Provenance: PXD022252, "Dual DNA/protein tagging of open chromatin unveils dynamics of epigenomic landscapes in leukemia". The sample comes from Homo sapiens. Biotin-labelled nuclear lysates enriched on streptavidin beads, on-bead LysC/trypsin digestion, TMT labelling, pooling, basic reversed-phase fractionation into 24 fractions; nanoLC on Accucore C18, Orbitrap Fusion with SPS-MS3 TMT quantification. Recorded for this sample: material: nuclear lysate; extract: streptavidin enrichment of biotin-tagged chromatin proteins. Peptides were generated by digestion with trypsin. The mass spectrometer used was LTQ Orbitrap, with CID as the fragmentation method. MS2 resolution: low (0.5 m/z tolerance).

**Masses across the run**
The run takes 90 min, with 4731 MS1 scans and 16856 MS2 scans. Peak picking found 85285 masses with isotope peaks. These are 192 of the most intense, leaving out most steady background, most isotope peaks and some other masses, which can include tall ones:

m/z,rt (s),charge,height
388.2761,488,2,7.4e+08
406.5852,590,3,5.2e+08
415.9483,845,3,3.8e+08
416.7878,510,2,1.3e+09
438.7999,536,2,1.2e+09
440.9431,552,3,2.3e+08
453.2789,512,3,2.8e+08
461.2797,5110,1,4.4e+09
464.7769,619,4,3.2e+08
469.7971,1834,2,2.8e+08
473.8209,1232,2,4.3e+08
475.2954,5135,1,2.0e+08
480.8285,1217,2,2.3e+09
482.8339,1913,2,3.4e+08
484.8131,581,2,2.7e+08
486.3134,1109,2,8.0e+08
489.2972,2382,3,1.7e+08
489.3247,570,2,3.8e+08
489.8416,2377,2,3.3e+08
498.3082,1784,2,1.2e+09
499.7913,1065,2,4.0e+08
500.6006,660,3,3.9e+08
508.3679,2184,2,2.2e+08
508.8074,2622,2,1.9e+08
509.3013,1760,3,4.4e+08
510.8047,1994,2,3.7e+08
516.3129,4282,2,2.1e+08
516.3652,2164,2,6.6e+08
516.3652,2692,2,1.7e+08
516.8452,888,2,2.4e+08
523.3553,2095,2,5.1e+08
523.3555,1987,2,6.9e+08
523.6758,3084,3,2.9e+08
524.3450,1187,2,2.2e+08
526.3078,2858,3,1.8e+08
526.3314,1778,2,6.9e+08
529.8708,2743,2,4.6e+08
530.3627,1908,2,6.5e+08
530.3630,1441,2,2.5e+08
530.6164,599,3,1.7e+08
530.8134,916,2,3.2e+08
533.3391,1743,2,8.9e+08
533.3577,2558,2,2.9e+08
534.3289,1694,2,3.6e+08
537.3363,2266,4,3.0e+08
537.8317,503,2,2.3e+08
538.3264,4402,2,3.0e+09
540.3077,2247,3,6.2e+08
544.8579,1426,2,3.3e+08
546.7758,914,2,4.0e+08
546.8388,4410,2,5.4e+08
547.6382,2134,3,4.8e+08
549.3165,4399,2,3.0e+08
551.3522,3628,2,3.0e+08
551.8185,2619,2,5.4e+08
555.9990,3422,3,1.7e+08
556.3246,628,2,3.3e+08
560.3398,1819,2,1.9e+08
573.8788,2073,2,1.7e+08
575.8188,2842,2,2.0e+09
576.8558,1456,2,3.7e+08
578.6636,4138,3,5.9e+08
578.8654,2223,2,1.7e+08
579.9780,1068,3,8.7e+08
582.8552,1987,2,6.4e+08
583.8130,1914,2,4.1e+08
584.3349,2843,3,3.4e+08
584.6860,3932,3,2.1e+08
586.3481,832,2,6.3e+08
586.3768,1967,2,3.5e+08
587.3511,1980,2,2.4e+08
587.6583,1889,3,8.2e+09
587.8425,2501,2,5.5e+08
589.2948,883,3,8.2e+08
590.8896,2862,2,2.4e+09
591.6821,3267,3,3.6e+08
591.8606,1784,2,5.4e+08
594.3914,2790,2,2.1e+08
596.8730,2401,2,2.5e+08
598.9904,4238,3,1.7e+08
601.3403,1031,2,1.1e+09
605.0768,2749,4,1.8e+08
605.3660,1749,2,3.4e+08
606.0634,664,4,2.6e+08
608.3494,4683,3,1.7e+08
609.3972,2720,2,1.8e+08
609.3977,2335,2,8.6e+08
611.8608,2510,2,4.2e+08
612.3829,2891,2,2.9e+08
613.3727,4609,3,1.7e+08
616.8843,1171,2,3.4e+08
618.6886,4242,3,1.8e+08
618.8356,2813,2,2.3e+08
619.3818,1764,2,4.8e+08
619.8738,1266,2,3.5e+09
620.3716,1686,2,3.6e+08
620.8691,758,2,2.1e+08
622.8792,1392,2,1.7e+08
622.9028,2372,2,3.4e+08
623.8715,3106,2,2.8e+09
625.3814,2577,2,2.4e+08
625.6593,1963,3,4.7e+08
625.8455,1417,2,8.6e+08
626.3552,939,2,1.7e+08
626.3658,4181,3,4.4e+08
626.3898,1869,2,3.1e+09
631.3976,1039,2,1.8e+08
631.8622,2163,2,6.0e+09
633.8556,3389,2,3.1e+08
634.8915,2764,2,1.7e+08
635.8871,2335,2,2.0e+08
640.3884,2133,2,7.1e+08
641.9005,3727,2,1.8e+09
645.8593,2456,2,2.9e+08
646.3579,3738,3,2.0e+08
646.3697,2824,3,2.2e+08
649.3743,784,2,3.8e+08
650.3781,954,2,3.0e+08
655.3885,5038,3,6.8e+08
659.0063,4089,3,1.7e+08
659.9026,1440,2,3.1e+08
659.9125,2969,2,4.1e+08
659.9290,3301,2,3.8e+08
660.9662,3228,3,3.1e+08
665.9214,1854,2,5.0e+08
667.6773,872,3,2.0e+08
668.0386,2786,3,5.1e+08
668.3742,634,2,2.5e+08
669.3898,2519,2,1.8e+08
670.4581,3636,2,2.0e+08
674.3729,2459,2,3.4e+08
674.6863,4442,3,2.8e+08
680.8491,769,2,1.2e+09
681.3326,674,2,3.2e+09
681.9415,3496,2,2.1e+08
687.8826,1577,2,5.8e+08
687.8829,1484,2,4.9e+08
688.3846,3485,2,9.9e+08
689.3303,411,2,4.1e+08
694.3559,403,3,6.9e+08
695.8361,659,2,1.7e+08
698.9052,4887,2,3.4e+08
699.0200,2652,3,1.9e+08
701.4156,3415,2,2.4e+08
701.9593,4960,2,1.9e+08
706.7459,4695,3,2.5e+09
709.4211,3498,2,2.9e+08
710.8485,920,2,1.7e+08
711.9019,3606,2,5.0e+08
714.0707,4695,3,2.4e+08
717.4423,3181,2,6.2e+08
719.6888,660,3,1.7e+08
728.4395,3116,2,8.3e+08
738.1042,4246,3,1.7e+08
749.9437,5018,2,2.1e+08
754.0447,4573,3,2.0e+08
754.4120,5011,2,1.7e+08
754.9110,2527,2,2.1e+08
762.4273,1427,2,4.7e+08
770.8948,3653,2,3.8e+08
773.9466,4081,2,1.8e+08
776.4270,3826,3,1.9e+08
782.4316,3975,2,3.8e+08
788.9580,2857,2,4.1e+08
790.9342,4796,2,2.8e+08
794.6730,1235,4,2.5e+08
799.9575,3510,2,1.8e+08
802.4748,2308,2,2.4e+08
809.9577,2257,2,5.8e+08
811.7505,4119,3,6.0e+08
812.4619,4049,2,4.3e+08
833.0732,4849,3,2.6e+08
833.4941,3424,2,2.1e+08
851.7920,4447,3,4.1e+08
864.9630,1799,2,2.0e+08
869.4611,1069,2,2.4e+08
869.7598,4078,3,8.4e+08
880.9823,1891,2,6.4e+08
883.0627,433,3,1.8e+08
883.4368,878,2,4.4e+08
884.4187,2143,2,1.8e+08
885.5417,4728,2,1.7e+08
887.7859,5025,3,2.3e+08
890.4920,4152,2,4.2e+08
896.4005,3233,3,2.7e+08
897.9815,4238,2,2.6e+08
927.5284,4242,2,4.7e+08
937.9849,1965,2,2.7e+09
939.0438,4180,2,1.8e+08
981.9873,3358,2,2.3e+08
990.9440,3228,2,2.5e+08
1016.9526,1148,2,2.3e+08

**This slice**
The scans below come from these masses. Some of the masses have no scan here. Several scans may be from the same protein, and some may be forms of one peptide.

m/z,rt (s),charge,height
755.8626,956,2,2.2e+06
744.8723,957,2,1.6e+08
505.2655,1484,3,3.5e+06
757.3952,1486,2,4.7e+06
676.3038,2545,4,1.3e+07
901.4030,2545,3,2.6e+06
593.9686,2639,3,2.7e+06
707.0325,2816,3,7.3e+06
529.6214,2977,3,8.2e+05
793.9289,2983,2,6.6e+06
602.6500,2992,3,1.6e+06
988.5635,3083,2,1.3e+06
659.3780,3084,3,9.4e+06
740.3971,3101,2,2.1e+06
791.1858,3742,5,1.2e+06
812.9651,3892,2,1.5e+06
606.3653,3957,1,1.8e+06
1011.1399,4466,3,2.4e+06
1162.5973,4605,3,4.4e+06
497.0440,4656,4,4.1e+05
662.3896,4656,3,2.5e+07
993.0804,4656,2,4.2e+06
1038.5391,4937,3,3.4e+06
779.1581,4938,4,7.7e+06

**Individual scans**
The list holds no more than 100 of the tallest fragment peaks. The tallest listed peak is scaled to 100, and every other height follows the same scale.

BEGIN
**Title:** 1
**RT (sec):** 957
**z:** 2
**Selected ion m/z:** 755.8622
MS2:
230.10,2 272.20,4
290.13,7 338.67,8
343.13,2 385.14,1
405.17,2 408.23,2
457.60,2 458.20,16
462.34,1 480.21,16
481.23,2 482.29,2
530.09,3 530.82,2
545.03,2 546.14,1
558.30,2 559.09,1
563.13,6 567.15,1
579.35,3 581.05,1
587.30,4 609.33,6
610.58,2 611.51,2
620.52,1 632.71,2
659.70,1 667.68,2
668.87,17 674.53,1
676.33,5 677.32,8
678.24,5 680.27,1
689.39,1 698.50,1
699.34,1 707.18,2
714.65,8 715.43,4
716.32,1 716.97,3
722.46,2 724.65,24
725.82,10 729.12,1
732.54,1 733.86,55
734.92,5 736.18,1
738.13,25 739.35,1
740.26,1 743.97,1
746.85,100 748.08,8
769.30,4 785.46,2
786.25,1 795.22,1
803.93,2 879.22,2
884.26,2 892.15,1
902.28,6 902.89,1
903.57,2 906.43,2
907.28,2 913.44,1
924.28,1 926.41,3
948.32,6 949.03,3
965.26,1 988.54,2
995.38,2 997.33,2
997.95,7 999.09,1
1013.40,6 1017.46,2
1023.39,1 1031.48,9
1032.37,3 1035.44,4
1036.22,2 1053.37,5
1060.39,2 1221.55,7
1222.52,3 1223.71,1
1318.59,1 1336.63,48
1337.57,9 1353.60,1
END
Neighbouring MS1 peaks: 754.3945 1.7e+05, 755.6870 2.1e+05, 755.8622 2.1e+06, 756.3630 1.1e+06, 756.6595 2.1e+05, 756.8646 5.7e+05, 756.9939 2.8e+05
Proposed sequence: [+229.1629]-IDEPLEGSEDR + a sodium ion in place of a proton (+21.982 Da) (site open) 90%
Protein: Heterogeneous nuclear ribonucleoprotein K (HNRNPK, P61978)
Annotation: 290.13 is y2 | 563.13 is y5 | 902.28 is y8 | 1031.48 is y9 | 480.21 is b2 | 609.33 is b3 | 948.32 is b6 | 1221.55 is b9 | 1336.63 is b10 | 272.20 is y2-H2O | 884.26 is y8-H2O | 1013.40 is y9-H2O | 746.85 is prec-H2O 2+ | 481.23 is b2 isotope | 1032.37 is y9 isotope | 1222.52 is b9 isotope | 1337.57 is b10 isotope

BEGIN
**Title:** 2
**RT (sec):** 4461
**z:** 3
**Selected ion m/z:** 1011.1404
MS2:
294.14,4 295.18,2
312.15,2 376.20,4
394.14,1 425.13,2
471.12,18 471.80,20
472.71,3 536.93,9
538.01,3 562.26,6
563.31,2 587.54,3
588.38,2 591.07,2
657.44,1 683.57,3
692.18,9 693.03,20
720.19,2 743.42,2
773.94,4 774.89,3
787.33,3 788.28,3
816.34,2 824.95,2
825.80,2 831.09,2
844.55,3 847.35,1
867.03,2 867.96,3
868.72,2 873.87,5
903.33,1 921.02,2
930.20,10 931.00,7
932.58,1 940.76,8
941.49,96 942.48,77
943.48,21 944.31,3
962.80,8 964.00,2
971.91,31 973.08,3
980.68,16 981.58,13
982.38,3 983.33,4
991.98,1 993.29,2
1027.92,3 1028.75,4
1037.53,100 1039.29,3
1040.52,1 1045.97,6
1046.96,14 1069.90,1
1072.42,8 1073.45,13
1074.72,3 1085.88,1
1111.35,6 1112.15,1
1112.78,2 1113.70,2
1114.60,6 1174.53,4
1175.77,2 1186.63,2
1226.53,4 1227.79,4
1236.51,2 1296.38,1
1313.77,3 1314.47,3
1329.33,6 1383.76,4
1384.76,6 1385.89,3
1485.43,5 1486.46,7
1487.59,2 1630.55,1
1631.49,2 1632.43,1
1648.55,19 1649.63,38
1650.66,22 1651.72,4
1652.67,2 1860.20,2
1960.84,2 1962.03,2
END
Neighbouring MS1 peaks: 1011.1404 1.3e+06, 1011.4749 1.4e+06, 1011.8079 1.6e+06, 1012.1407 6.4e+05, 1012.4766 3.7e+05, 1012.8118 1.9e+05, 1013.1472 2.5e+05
Proposed sequence: [+229.1629]-MTEEFDEDSGDYPLTMPGPQWK[+229.1629] 99%
Protein: Cohesin subunit SA-1 (STAG1, Q8WVM7)
Annotation: 376.20 is y1 | 562.26 is y2 | 787.33 is y4 | 844.55 is y5 | 941.49 is y6 | 471.12 is y6 2+ | 1072.42 is y7 | 536.93 is y7 2+ | 1383.76 is y10 | 773.94 is y11 2+ | 1111.35 is b7 | 1485.43 is b11 | 743.42 is b11 2+ | 1648.55 is b12 | 930.20 is b14 2+ | 980.68 is b15 2+ | 1045.97 is b16 2+ | 692.18 is a4 or y10 2+ | 971.91 is b15-H2O 2+ or b15-NH3 2+ | 1112.15 is b7 isotope

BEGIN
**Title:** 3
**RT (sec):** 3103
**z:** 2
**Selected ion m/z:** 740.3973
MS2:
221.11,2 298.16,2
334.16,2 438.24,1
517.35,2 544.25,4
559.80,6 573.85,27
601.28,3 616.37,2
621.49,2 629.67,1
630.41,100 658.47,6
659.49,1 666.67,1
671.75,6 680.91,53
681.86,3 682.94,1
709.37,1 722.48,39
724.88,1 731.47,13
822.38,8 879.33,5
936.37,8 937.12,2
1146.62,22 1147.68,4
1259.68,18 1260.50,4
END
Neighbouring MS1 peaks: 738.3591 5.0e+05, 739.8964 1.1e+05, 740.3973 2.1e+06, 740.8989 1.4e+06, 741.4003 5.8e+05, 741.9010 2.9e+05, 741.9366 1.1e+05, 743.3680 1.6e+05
Proposed sequence: [+229.1629]-GSYGDLGGPIITT 99%
Protein: Heterogeneous nuclear ribonucleoprotein K (HNRNPK, P61978)
Annotation: 221.11 is y2 | 334.16 is y3 | 544.25 is y5 | 601.28 is y6 | 658.47 is y7 | 822.38 is b6 | 879.33 is b7 | 936.37 is b8 | 1146.62 is b10 | 1259.68 is b11 | 731.47 is prec-H2O 2+ | 659.49 is y7 isotope | 1147.68 is b10 isotope | 1260.50 is b11 isotope

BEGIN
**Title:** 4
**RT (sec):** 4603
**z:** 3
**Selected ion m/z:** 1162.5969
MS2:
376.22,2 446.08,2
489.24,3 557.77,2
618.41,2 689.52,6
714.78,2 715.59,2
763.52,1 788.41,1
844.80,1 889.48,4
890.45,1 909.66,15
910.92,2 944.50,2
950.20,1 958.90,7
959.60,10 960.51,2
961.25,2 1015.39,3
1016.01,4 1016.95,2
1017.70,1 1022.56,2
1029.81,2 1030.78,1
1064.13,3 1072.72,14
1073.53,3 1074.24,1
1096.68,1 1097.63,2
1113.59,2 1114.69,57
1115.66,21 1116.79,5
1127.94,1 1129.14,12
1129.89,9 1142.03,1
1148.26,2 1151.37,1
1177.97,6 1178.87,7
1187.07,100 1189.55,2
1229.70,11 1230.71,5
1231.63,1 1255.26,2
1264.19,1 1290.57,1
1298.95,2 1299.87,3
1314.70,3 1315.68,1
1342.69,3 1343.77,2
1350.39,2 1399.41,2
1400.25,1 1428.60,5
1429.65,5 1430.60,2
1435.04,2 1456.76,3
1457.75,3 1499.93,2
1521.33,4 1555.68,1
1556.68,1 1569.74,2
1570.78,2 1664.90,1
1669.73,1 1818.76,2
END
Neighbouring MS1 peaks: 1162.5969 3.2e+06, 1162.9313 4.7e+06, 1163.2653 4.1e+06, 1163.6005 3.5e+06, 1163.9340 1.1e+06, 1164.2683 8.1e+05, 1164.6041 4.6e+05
Proposed sequence: [+229.1629]-TDREYQEYNPYEVLNLDPGATVAEIK[+229.1629] 99%
Protein: Translocation protein SEC63 homolog (SEC63, Q9UGP8)
Annotation: 489.24 is y2 | 689.52 is y4 | 889.48 is y6 | 1114.69 is y9 | 1229.70 is y10 | 1342.69 is y11 | 1456.76 is y12 | 446.08 is b2 | 1314.70 is b8 | 1428.60 is b9 | 909.66 is b12 2+ | 958.90 is b13 2+ | 1015.39 is b14 2+ | 1072.72 is b15 2+ | 1129.14 is b16 2+ | 1187.07 is b17 2+ | 1399.41 is b22 2+ | 890.45 is y6 isotope | 1115.66 is y9 isotope | 1230.71 is y10 isotope | 1315.68 is b8 isotope | 1343.77 is y11 isotope | 1429.65 is b9 isotope | 1457.75 is y12 isotope

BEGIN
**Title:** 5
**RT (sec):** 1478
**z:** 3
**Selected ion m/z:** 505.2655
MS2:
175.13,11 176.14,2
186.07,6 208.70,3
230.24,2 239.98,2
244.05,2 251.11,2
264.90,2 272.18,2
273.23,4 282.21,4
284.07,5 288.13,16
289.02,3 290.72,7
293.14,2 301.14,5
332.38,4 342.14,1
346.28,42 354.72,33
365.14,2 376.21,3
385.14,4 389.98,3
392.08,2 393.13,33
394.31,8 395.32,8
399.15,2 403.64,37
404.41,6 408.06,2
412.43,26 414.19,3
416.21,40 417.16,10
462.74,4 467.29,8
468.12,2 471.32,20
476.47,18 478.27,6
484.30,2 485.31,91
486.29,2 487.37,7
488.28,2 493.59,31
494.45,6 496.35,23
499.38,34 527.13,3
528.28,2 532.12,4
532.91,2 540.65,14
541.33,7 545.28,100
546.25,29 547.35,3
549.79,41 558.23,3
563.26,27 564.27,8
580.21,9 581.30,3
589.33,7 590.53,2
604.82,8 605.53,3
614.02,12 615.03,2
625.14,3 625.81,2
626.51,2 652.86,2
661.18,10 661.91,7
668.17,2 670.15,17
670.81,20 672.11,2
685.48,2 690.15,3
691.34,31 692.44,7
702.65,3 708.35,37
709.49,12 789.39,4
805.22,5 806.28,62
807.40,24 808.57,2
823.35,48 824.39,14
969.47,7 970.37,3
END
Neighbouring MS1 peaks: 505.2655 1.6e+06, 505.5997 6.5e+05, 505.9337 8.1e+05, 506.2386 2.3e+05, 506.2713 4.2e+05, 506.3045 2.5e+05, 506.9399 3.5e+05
Proposed sequence: [+229.1629]-YLGQDYEQLR 99%
Protein: Calpain-1 catalytic subunit (CAPN1, P07384)
Annotation: 175.13 is y1 | 288.13 is y2 | 416.21 is y3 | 545.28 is y4 | 708.35 is y5 | 354.72 is y5 2+ | 823.35 is y6 | 412.43 is y6 2+ | 393.13 is b1 | 563.26 is b3 | 691.34 is b4 | 806.28 is b5 | 403.64 is b5 2+ | 969.47 is b6 | 485.31 is b6 2+ | 549.79 is b7 2+ | 614.02 is b8 2+ | 670.81 is b9 2+ | 467.29 is y7-H2O 2+ | 540.65 is b7-H2O 2+ | 478.27 is a2 | 476.47 is y7 2+ or b6-H2O 2+ | 499.38 is prec-H2O 3+ | 394.31 is b1 isotope | 417.16 is y3 isotope | 546.25 is y4 isotope | 564.27 is b3 isotope | 692.44 is b4 isotope | 709.49 is y5 isotope | 807.40 is b5 isotope | 824.39 is y6 isotope | 970.37 is b6 isotope

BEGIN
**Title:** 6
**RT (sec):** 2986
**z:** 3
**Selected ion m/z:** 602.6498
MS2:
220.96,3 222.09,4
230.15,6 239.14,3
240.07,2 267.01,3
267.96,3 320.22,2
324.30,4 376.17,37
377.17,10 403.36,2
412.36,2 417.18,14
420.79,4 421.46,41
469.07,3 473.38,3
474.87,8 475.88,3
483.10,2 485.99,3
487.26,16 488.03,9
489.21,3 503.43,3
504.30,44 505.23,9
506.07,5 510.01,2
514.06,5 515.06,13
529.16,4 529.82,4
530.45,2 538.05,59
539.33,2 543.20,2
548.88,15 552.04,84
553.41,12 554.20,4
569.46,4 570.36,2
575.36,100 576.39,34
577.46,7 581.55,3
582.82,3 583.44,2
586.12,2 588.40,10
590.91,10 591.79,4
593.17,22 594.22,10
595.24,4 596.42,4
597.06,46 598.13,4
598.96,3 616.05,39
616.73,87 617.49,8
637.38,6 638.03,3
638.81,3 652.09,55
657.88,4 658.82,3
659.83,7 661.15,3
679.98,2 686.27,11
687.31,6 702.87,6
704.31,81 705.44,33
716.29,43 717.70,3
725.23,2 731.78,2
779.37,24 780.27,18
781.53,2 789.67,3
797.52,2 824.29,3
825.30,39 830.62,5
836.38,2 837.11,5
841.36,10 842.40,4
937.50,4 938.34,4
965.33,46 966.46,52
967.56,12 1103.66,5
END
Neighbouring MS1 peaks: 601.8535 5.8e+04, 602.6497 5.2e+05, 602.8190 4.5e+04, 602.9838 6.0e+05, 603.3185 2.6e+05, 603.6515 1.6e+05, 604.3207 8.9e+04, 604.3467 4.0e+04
Proposed sequence: [+229.1629]-FSEWWHEAQK[+229.1629] 99%
Protein: DNA excision repair protein ERCC-5 (ERCC5, P28715)
Annotation: 376.17 is y1 | 504.30 is y2 | 575.36 is y3 | 704.31 is y4 | 841.36 is y5 | 421.46 is y5 2+ | 593.17 is b3 | 779.37 is b4 | 965.33 is b5 | 552.04 is b6 2+ | 616.73 is b7 2+ | 652.09 is b8 2+ | 716.29 is b9 2+ | 487.26 is y2-NH3 | 686.27 is y4-H2O | 505.23 is y2 isotope | 576.39 is y3 isotope | 594.22 is b3 isotope | 705.44 is y4 isotope | 842.40 is y5 isotope

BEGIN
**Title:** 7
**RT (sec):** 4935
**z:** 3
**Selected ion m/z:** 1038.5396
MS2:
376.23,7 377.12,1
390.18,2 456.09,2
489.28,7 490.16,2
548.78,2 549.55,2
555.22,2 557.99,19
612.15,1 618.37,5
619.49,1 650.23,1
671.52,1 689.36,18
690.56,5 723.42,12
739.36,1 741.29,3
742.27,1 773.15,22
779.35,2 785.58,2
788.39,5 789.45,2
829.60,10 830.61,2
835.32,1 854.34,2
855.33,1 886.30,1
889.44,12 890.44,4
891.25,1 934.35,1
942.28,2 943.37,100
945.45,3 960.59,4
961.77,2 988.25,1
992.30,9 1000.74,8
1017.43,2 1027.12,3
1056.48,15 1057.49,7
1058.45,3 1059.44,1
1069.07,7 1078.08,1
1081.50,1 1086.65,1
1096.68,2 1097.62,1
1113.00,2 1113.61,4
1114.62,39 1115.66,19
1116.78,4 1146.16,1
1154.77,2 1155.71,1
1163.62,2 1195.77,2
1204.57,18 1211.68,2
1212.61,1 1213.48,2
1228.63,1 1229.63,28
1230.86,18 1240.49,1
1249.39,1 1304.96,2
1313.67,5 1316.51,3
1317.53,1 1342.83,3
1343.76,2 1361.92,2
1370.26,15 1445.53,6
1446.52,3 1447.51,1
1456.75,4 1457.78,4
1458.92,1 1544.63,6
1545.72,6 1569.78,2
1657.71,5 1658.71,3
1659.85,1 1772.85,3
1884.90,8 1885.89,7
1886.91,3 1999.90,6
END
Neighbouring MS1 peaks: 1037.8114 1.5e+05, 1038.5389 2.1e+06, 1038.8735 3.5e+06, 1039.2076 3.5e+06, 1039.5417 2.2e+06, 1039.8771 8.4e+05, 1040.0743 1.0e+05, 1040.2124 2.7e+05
Compared with scan 4, the neutral mass is about 372.17 Da lighter. Recurring here: that scan's y2, y4, y6, y9, y10, y11 and y12. Shifted by that mass, divided by the ion's charge: that scan's b8 to 942.28 (b5 here), b9 to 1056.48 (b6 here), b12 2+ to 723.42 (b9 2+ here), b13 2+ to 773.15 (b10 2+ here), b14 2+ to 829.60 (b11 2+ here).
Proposed sequence: [+229.1629]-EYQEYNPYEVLNLDPGATVAEIK[+229.1629] 99%
Protein: Translocation protein SEC63 homolog (SEC63, Q9UGP8)
Annotation: 376.23 is y1 | 489.28 is y2 | 618.37 is y3 | 689.36 is y4 | 788.39 is y5 | 889.44 is y6 | 960.59 is y7 | 1017.43 is y8 | 1114.62 is y9 | 557.99 is y9 2+ | 1229.63 is y10 | 1342.83 is y11 | 1456.75 is y12 | 942.28 is b5 | 1056.48 is b6 | 1316.51 is b8 | 1445.53 is b9 | 723.42 is b9 2+ | 1544.63 is b10 | 773.15 is b10 2+ | 1657.71 is b11 | 829.60 is b11 2+ | 1884.90 is b13 | 943.37 is b13 2+ | 1999.90 is b14 | 1113.00 is b17 2+ | 1096.68 is y9-H2O | 1211.68 is y10-H2O | 1204.57 is b19-H2O 2+ or b19-NH3 2+ | 377.12 is y1 isotope | 490.16 is y2 isotope | 619.49 is y3 isotope | 690.56 is y4 isotope | 789.45 is y5 isotope | 961.77 is y7 isotope | 1057.49 is b6 isotope | 1097.62 is y9-H2O isotope | 1115.66 is y9 isotope | 1212.61 is y10-H2O isotope | 1317.53 is b8 isotope | 1343.76 is y11 isotope | 1446.52 is b9 isotope | 1457.78 is y12 isotope | 1545.72 is b10 isotope | 1658.71 is b11 isotope | 1885.89 is b13 isotope

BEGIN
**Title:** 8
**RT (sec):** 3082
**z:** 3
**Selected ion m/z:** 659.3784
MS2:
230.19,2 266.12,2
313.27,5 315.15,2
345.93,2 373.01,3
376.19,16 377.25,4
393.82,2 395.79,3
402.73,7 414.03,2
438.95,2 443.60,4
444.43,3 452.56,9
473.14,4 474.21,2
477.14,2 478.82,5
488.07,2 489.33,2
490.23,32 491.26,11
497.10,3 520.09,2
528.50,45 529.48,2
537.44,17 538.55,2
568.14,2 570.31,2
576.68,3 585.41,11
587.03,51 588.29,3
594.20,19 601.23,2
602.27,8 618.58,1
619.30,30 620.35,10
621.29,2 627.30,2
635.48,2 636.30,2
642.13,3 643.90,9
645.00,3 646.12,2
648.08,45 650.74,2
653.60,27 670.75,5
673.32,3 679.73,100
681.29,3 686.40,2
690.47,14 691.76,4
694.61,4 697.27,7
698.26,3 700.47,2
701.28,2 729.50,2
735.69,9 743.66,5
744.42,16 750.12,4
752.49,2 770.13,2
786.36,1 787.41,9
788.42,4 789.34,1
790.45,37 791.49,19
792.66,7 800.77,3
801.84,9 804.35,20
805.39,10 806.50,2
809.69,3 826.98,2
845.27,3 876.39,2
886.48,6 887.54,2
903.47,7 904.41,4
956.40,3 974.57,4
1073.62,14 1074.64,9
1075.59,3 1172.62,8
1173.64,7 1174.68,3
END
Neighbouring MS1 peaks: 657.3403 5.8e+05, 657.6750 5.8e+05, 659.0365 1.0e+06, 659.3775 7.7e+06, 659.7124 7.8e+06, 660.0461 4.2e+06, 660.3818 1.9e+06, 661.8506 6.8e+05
Proposed sequence: [+229.1629]-LINGYPSVVNAENK[+229.1629] 99%
Protein: PAX3- and PAX7-binding protein 1 (PAXBP1, Q9Y5B6)
Annotation: 376.19 is y1 | 490.23 is y2 | 619.30 is y3 | 690.47 is y4 | 804.35 is y5 | 903.47 is y6 | 594.20 is y9 2+ | 627.30 is b4 | 790.45 is b5 | 974.57 is b7 | 1073.62 is b8 | 537.44 is b8 2+ | 1172.62 is b9 | 587.03 is b9 2+ | 643.90 is b10 2+ | 679.73 is b11 2+ | 602.27 is y3-NH3 | 673.32 is y4-NH3 | 787.41 is y5-NH3 | 528.50 is b8-H2O 2+ | 315.15 is a1 | 653.60 is prec-H2O 3+ | 377.25 is y1 isotope | 491.26 is y2 isotope | 620.35 is y3 isotope | 788.42 is y5-NH3 isotope | 791.49 is b5 isotope | 805.39 is y5 isotope | 904.41 is y6 isotope | 1074.64 is b8 isotope | 1173.64 is b9 isotope

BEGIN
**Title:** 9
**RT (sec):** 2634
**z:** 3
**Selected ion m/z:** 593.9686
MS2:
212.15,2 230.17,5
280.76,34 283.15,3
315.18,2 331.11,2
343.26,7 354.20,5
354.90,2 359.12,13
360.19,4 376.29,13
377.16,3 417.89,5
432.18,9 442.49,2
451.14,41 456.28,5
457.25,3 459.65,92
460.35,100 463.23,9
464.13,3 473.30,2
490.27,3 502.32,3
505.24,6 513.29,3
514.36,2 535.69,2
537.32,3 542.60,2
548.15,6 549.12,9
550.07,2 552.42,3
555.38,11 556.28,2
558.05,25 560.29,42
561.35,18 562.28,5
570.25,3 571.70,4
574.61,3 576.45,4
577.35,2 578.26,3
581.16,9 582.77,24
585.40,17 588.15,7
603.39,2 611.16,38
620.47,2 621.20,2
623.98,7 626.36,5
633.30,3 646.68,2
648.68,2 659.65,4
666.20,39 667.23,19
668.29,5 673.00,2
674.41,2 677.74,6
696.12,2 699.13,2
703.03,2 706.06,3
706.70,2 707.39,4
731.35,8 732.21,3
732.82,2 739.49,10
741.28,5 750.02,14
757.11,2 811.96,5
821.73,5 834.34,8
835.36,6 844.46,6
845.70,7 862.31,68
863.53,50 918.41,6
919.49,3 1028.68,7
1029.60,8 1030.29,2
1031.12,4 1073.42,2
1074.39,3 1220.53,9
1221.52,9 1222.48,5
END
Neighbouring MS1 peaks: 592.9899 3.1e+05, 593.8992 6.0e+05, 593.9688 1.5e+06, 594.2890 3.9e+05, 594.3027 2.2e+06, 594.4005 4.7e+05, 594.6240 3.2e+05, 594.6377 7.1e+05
Proposed sequence: unidentified

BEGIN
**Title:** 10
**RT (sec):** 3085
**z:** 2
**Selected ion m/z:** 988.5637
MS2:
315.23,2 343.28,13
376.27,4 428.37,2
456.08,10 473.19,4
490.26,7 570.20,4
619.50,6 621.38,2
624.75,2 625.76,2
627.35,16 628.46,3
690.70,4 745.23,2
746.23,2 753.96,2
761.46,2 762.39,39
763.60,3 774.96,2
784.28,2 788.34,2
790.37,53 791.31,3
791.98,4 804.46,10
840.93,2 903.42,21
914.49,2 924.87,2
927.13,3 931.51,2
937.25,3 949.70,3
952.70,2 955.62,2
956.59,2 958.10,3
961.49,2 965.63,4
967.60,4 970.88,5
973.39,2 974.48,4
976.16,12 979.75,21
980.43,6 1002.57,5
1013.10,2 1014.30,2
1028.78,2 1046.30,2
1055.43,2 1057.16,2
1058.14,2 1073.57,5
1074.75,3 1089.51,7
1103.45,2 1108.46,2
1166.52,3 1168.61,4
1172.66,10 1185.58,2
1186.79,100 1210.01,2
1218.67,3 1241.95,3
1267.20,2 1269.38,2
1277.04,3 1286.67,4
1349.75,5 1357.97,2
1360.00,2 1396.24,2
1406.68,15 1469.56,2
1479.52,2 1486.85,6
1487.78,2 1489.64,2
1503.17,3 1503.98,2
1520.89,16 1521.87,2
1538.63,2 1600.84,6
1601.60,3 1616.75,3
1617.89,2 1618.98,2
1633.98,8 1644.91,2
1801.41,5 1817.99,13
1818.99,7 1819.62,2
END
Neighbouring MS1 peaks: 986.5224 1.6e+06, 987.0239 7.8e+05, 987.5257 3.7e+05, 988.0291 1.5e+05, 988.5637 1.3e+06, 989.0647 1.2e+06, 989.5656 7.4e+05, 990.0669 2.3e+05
The same neutral mass as scan 8, in a different charge state and at about the same time. The peaks in common include that scan's b7, b8, b9, y1, y2, y3, y5 and y6.
Proposed sequence: [+229.1629]-LINGYPSVVNAENK[+229.1629] 99%
Protein: PAX3- and PAX7-binding protein 1 (PAXBP1, Q9Y5B6)
Annotation: 376.27 is y1 | 490.26 is y2 | 619.50 is y3 | 804.46 is y5 | 903.42 is y6 | 1002.57 is y7 | 1089.51 is y8 | 1186.79 is y9 | 1349.75 is y10 | 1406.68 is y11 | 1520.89 is y12 | 1633.98 is y13 | 343.28 is b1 | 456.08 is b2 | 570.20 is b3 | 627.35 is b4 | 790.37 is b5 | 974.48 is b7 | 1073.57 is b8 | 1172.66 is b9 | 1286.67 is b10 | 1486.85 is b12 | 1600.84 is b13 | 473.19 is y2-NH3 | 1168.61 is y9-H2O | 1616.75 is y13-NH3 | 956.59 is b7-H2O | 315.23 is a1 | 428.37 is a2 | 762.39 is a5 | 979.75 is prec-H2O 2+ | 628.46 is b4 isotope | 791.31 is b5 isotope | 1074.75 is b8 isotope | 1487.78 is b12 isotope | 1521.87 is y12 isotope | 1617.89 is y13-NH3 isotope

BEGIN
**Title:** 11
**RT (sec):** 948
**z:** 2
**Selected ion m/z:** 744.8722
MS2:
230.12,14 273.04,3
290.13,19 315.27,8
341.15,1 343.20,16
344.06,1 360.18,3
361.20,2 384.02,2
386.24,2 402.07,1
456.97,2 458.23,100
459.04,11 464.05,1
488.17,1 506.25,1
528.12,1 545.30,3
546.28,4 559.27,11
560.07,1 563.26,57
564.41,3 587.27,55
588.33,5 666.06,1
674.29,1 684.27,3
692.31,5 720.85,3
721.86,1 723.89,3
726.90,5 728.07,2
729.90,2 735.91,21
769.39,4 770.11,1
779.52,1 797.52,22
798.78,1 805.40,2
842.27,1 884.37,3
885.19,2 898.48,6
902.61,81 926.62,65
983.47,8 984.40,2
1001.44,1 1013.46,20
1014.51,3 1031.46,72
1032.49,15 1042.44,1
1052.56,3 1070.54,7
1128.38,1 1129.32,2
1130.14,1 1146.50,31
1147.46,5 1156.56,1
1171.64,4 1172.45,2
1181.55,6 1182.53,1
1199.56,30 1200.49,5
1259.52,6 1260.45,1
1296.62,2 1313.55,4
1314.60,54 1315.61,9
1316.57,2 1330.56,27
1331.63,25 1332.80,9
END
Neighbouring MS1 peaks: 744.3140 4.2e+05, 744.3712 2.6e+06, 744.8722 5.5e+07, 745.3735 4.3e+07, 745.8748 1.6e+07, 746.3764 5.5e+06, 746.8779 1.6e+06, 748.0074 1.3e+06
Against scan 1, this peptide measures about 21.98 Da lighter. Recurring here: scan 1's y2, y5, y8 and y9. Shifted by that mass: scan 1's b2 to 458.23, b3 to 587.27, b6 to 926.62, b9 to 1199.56, b10 to 1314.60.
Proposed sequence: [+229.1629]-IDEPLEGSEDR 99%
Protein: Heterogeneous nuclear ribonucleoprotein K (HNRNPK, P61978)
Annotation: 290.13 is y2 | 506.25 is y4 | 563.26 is y5 | 692.31 is y6 | 805.40 is y7 | 902.61 is y8 | 1031.46 is y9 | 1146.50 is y10 | 343.20 is b1 | 458.23 is b2 | 587.27 is b3 | 684.27 is b4 | 797.52 is b5 | 926.62 is b6 | 983.47 is b7 | 1070.54 is b8 | 1199.56 is b9 | 1314.60 is b10 | 545.30 is y5-H2O | 546.28 is y5-NH3 | 884.37 is y8-H2O | 1013.46 is y9-H2O | 1052.56 is b8-H2O | 1181.55 is b9-H2O | 315.27 is a1 | 559.27 is a3 | 769.39 is a5 | 898.48 is a6 | 1171.64 is a9 | 735.91 is prec-H2O 2+ | 459.04 is b2 isotope | 564.41 is y5 isotope | 588.33 is b3 isotope | 885.19 is y8-H2O isotope | 984.40 is b7 isotope | 1032.49 is y9 isotope | 1147.46 is y10 isotope | 1182.53 is b9-H2O isotope | 1200.49 is b9 isotope | 1315.61 is b10 isotope

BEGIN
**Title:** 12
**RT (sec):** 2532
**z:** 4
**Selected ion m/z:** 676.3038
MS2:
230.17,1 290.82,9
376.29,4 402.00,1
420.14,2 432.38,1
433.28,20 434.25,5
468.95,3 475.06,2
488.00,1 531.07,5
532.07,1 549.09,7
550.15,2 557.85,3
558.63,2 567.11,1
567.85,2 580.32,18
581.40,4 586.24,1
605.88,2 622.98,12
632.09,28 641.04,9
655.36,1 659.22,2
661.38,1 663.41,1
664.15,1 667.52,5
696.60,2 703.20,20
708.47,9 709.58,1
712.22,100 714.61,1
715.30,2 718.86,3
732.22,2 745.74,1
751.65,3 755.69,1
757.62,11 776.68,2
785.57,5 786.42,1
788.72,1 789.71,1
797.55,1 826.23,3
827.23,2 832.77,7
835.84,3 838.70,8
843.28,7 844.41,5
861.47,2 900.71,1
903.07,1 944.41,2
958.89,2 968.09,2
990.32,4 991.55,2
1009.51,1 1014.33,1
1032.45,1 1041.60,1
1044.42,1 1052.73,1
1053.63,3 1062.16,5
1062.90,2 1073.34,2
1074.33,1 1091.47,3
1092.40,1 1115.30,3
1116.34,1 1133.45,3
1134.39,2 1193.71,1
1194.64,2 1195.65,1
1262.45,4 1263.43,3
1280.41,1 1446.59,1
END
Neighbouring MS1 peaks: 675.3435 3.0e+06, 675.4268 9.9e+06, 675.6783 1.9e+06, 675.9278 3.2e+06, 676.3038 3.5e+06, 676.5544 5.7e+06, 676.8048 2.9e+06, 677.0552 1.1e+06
Proposed sequence: [+42.0106]-M[+15.9949]ETEQPEETFPNTETNGEFGK[+229.1629] 99%
Protein: Heterogeneous nuclear ribonucleoprotein K (HNRNPK, P61978)
Annotation: 376.29 is y1 | 433.28 is y2 | 580.32 is y3 | 290.82 is y3 2+ | 712.22 is y11 2+ | 785.57 is y12 2+ | 835.84 is y13 2+ | 549.09 is b4 | 1133.45 is b9 | 641.04 is b10 2+ | 861.47 is b14 2+ | 1062.16 is b18 2+ | 531.07 is b4-H2O | 659.22 is b5-H2O | 1115.30 is b9-H2O | 1262.45 is b10-H2O | 703.20 is y11-H2O 2+ or y11-NH3 2+ | 434.25 is y2 isotope | 532.07 is b4-H2O isotope | 550.15 is b4 isotope | 581.40 is y3 isotope | 1116.34 is b9-H2O isotope | 1134.39 is b9 isotope

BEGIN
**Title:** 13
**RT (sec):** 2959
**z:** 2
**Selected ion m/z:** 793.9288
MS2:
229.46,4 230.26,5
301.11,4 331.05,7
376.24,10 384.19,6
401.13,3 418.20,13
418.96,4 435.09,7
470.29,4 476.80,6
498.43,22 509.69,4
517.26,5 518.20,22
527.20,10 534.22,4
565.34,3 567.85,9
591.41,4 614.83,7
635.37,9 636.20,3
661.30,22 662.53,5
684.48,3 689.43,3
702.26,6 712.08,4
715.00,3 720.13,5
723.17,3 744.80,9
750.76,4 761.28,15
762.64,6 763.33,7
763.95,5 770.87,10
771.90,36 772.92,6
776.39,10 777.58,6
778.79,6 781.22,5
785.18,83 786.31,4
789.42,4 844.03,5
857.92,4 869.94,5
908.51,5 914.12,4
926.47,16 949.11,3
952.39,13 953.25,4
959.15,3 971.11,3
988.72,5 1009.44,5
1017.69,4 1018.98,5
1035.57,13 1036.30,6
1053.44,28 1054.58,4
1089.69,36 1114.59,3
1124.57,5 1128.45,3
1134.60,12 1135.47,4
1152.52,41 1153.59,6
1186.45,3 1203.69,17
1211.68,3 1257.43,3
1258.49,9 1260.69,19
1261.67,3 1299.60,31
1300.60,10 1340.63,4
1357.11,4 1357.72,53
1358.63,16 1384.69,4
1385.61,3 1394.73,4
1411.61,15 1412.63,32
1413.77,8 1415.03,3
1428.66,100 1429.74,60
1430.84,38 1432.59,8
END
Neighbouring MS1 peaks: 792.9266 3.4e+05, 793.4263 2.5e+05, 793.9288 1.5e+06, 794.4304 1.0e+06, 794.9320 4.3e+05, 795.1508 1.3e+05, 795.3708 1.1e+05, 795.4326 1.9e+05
Proposed sequence: [+229.1629]-PGNYQYTVFLR 99%
Protein: Translocation protein SEC63 homolog (SEC63, Q9UGP8)
Annotation: 435.09 is y3 | 534.22 is y4 | 635.37 is y5 | 926.47 is y7 | 1089.69 is y8 | 1203.69 is y9 | 1260.69 is y10 | 384.19 is b2 | 498.43 is b3 | 661.30 is b4 | 789.42 is b5 | 952.39 is b6 | 1053.44 is b7 | 1152.52 is b8 | 1299.60 is b9 | 1412.63 is b10 | 418.20 is y3-NH3 | 517.26 is y4-NH3 | 908.51 is y7-H2O | 1035.57 is b7-H2O | 1134.60 is b8-H2O | 1394.73 is b10-H2O | 470.29 is a3 | 1124.57 is a8 | 1384.69 is a10 | 785.18 is prec-H2O 2+ | 636.20 is y5 isotope | 953.25 is b6 isotope | 1054.58 is b7 isotope | 1153.59 is b8 isotope | 1261.67 is y10 isotope | 1300.60 is b9 isotope | 1413.77 is b10 isotope

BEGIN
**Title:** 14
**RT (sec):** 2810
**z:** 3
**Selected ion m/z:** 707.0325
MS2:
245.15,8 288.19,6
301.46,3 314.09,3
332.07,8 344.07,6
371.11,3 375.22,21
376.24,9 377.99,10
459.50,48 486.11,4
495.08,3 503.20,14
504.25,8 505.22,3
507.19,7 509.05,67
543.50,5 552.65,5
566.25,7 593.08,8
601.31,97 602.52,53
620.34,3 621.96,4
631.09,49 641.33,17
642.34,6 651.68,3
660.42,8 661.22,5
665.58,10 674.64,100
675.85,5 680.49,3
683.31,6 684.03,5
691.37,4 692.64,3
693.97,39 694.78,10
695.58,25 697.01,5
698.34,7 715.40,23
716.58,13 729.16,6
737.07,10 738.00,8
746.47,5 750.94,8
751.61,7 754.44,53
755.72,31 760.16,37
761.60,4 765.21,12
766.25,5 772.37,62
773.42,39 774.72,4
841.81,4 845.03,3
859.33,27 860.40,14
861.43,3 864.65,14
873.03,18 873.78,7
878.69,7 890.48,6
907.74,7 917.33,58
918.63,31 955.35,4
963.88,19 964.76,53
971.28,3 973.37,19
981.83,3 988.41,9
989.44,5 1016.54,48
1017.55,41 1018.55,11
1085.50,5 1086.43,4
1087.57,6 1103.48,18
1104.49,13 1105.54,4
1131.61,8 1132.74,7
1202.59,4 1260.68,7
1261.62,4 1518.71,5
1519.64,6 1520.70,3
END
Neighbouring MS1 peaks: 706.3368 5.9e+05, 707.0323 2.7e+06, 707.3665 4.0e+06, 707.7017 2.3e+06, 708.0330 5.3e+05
Proposed sequence: [+229.1629]-PSNILYVDESGNPESIR 99%
Protein: Ribosomal protein S6 kinase alpha-3 (RPS6KA3, P51812)
Annotation: 288.19 is y2 | 375.22 is y3 | 504.25 is y4 | 601.31 is y5 | 715.40 is y6 | 772.37 is y7 | 859.33 is y8 | 988.41 is y9 | 1103.48 is y10 | 1202.59 is y11 | 683.31 is y12 2+ | 641.33 is b4 | 754.44 is b5 | 1016.54 is b7 | 1131.61 is b8 | 566.25 is b8 2+ | 1260.68 is b9 | 631.09 is b9 2+ | 674.64 is b10 2+ | 1518.71 is b12 | 760.16 is b12 2+ | 873.03 is b14 2+ | 973.37 is b16 2+ | 698.34 is y6-NH3 | 1085.50 is y10-H2O | 665.58 is b10-H2O 2+ | 693.97 is b11-H2O 2+ | 750.94 is b12-H2O 2+ | 963.88 is b16-H2O 2+ | 505.22 is y4 isotope | 642.34 is b4 isotope | 716.58 is y6 isotope | 773.42 is y7 isotope | 860.40 is y8 isotope | 989.44 is y9 isotope | 1104.49 is y10 isotope | 1132.74 is b8 isotope | 1261.62 is b9 isotope | 1519.64 is b12 isotope

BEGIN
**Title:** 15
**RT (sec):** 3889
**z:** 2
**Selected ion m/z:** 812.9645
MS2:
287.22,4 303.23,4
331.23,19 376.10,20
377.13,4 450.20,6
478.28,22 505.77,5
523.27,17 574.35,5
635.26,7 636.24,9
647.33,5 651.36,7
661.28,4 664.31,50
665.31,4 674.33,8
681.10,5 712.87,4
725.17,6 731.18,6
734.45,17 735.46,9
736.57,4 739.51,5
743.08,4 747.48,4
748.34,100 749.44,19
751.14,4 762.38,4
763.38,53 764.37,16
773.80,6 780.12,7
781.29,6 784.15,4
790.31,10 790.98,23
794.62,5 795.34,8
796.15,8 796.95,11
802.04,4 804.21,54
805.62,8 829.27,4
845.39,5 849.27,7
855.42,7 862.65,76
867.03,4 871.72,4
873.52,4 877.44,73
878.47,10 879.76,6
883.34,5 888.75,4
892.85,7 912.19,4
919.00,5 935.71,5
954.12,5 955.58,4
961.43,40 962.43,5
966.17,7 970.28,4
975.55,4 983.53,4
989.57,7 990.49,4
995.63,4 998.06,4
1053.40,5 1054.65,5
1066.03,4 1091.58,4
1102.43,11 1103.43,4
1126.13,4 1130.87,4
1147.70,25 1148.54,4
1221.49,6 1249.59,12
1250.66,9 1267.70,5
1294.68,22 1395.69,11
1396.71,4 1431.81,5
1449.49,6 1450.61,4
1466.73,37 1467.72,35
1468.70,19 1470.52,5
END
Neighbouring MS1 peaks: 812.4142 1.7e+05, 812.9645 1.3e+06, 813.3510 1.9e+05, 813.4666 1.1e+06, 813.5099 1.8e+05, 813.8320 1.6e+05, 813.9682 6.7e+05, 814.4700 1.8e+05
Proposed sequence: [+229.1629]-TFWVNPQFK[+229.1629] 99%
Protein: Calpain-1 catalytic subunit (CAPN1, P07384)
Annotation: 376.10 is y1 | 523.27 is y2 | 651.36 is y3 | 748.34 is y4 | 862.65 is y5 | 961.43 is y6 | 1147.70 is y7 | 1294.68 is y8 | 331.23 is b1 | 478.28 is b2 | 664.31 is b3 | 763.38 is b4 | 877.44 is b5 | 1102.43 is b7 | 1249.59 is b8 | 845.39 is y5-NH3 | 303.23 is a1 | 450.20 is a2 | 636.24 is a3 | 804.21 is prec-H2O 2+ | 377.13 is y1 isotope | 665.31 is b3 isotope | 749.44 is y4 isotope | 764.37 is b4 isotope | 878.47 is b5 isotope | 962.43 is y6 isotope | 1103.43 is b7 isotope | 1148.54 is y7 isotope | 1250.66 is b8 isotope

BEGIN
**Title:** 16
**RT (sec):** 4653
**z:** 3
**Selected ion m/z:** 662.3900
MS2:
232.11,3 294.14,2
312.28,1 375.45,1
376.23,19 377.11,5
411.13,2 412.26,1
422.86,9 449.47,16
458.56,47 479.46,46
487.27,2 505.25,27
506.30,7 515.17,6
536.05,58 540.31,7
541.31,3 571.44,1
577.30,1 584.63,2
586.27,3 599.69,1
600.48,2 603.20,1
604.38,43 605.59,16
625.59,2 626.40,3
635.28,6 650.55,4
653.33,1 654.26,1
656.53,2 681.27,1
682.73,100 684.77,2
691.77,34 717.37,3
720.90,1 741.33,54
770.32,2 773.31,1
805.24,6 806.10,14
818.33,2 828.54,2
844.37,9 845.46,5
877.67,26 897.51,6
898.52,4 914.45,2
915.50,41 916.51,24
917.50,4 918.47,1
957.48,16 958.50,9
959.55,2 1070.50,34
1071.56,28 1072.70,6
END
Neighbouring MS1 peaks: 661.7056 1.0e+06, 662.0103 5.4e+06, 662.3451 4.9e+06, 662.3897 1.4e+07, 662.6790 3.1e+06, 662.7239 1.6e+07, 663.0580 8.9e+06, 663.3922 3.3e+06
Proposed sequence: [+229.1629]-DDVDVALLPTIVEK[+229.1629] 99%
Protein: PAX3- and PAX7-binding protein 1 (PAXBP1, Q9Y5B6)
Annotation: 376.23 is y1 | 505.25 is y2 | 604.38 is y3 | 717.37 is y4 | 915.50 is y6 | 458.56 is y6 2+ | 844.37 is b6 | 422.86 is b6 2+ | 957.48 is b7 | 479.46 is b7 2+ | 1070.50 is b8 | 536.05 is b8 2+ | 691.77 is b11 2+ | 741.33 is b12 2+ | 586.27 is y3-H2O | 897.51 is y6-H2O | 377.11 is y1 isotope | 506.30 is y2 isotope | 845.46 is b6 isotope | 916.51 is y6 isotope | 958.50 is b7 isotope | 1071.56 is b8 isotope

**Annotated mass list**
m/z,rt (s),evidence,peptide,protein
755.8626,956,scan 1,"[+229.1629]-IDEPLEGSEDR and a sodium ion in place of a proton (+21.982 Da), position not fixed by the fragments",HNRNPK
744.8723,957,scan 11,[+229.1629]-IDEPLEGSEDR,HNRNPK
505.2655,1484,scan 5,[+229.1629]-YLGQDYEQLR,CAPN1
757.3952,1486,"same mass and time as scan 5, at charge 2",[+229.1629]-YLGQDYEQLR,CAPN1
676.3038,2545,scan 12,[+42.0106]-M[+15.9949]ETEQPEETFPNTETNGEFGK[+229.1629],HNRNPK
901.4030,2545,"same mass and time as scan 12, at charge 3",[+42.0106]-M[+15.9949]ETEQPEETFPNTETNGEFGK[+229.1629],HNRNPK
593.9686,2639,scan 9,not assigned,-
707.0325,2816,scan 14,[+229.1629]-PSNILYVDESGNPESIR,RPS6KA3
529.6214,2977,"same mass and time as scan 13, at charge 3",[+229.1629]-PGNYQYTVFLR,SEC63
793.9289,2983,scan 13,[+229.1629]-PGNYQYTVFLR,SEC63
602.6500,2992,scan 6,[+229.1629]-FSEWWHEAQK[+229.1629],ERCC5
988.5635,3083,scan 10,[+229.1629]-LINGYPSVVNAENK[+229.1629],PAXBP1
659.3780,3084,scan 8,[+229.1629]-LINGYPSVVNAENK[+229.1629],PAXBP1
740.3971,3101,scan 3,[+229.1629]-GSYGDLGGPIITT,HNRNPK
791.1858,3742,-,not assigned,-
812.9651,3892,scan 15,[+229.1629]-TFWVNPQFK[+229.1629],CAPN1
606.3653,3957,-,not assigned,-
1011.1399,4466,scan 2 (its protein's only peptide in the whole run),[+229.1629]-MTEEFDEDSGDYPLTMPGPQWK[+229.1629],STAG1 (rests on one peptide)
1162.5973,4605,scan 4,[+229.1629]-TDREYQEYNPYEVLNLDPGATVAEIK[+229.1629],SEC63
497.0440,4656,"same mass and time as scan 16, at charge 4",[+229.1629]-DDVDVALLPTIVEK[+229.1629],PAXBP1
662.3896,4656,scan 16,[+229.1629]-DDVDVALLPTIVEK[+229.1629],PAXBP1
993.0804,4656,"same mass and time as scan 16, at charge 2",[+229.1629]-DDVDVALLPTIVEK[+229.1629],PAXBP1
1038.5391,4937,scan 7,[+229.1629]-EYQEYNPYEVLNLDPGATVAEIK[+229.1629],SEC63
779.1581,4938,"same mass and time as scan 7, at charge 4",[+229.1629]-EYQEYNPYEVLNLDPGATVAEIK[+229.1629],SEC63

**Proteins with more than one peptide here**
- Scans 1, 3, 11 and 12: 3 peptides of Heterogeneous nuclear ribonucleoprotein K (HNRNPK, P61978). These scans cover residues 1-21, 378-390 and 423-433 of its 463 residues.
- Scans 4, 7 and 13: 3 peptides of Translocation protein SEC63 homolog (SEC63, Q9UGP8). These scans cover residues 96-121 and 689-699 of its 760 residues.
- Scans 5 and 15: 2 peptides of Calpain-1 catalytic subunit (CAPN1, P07384). These scans cover residues 37-46 and 390-398 of its 714 residues.
- Scans 8, 10 and 16: 2 peptides of PAX3- and PAX7-binding protein 1 (PAXBP1, Q9Y5B6). These scans cover residues 669-682 and 714-727 of its 917 residues.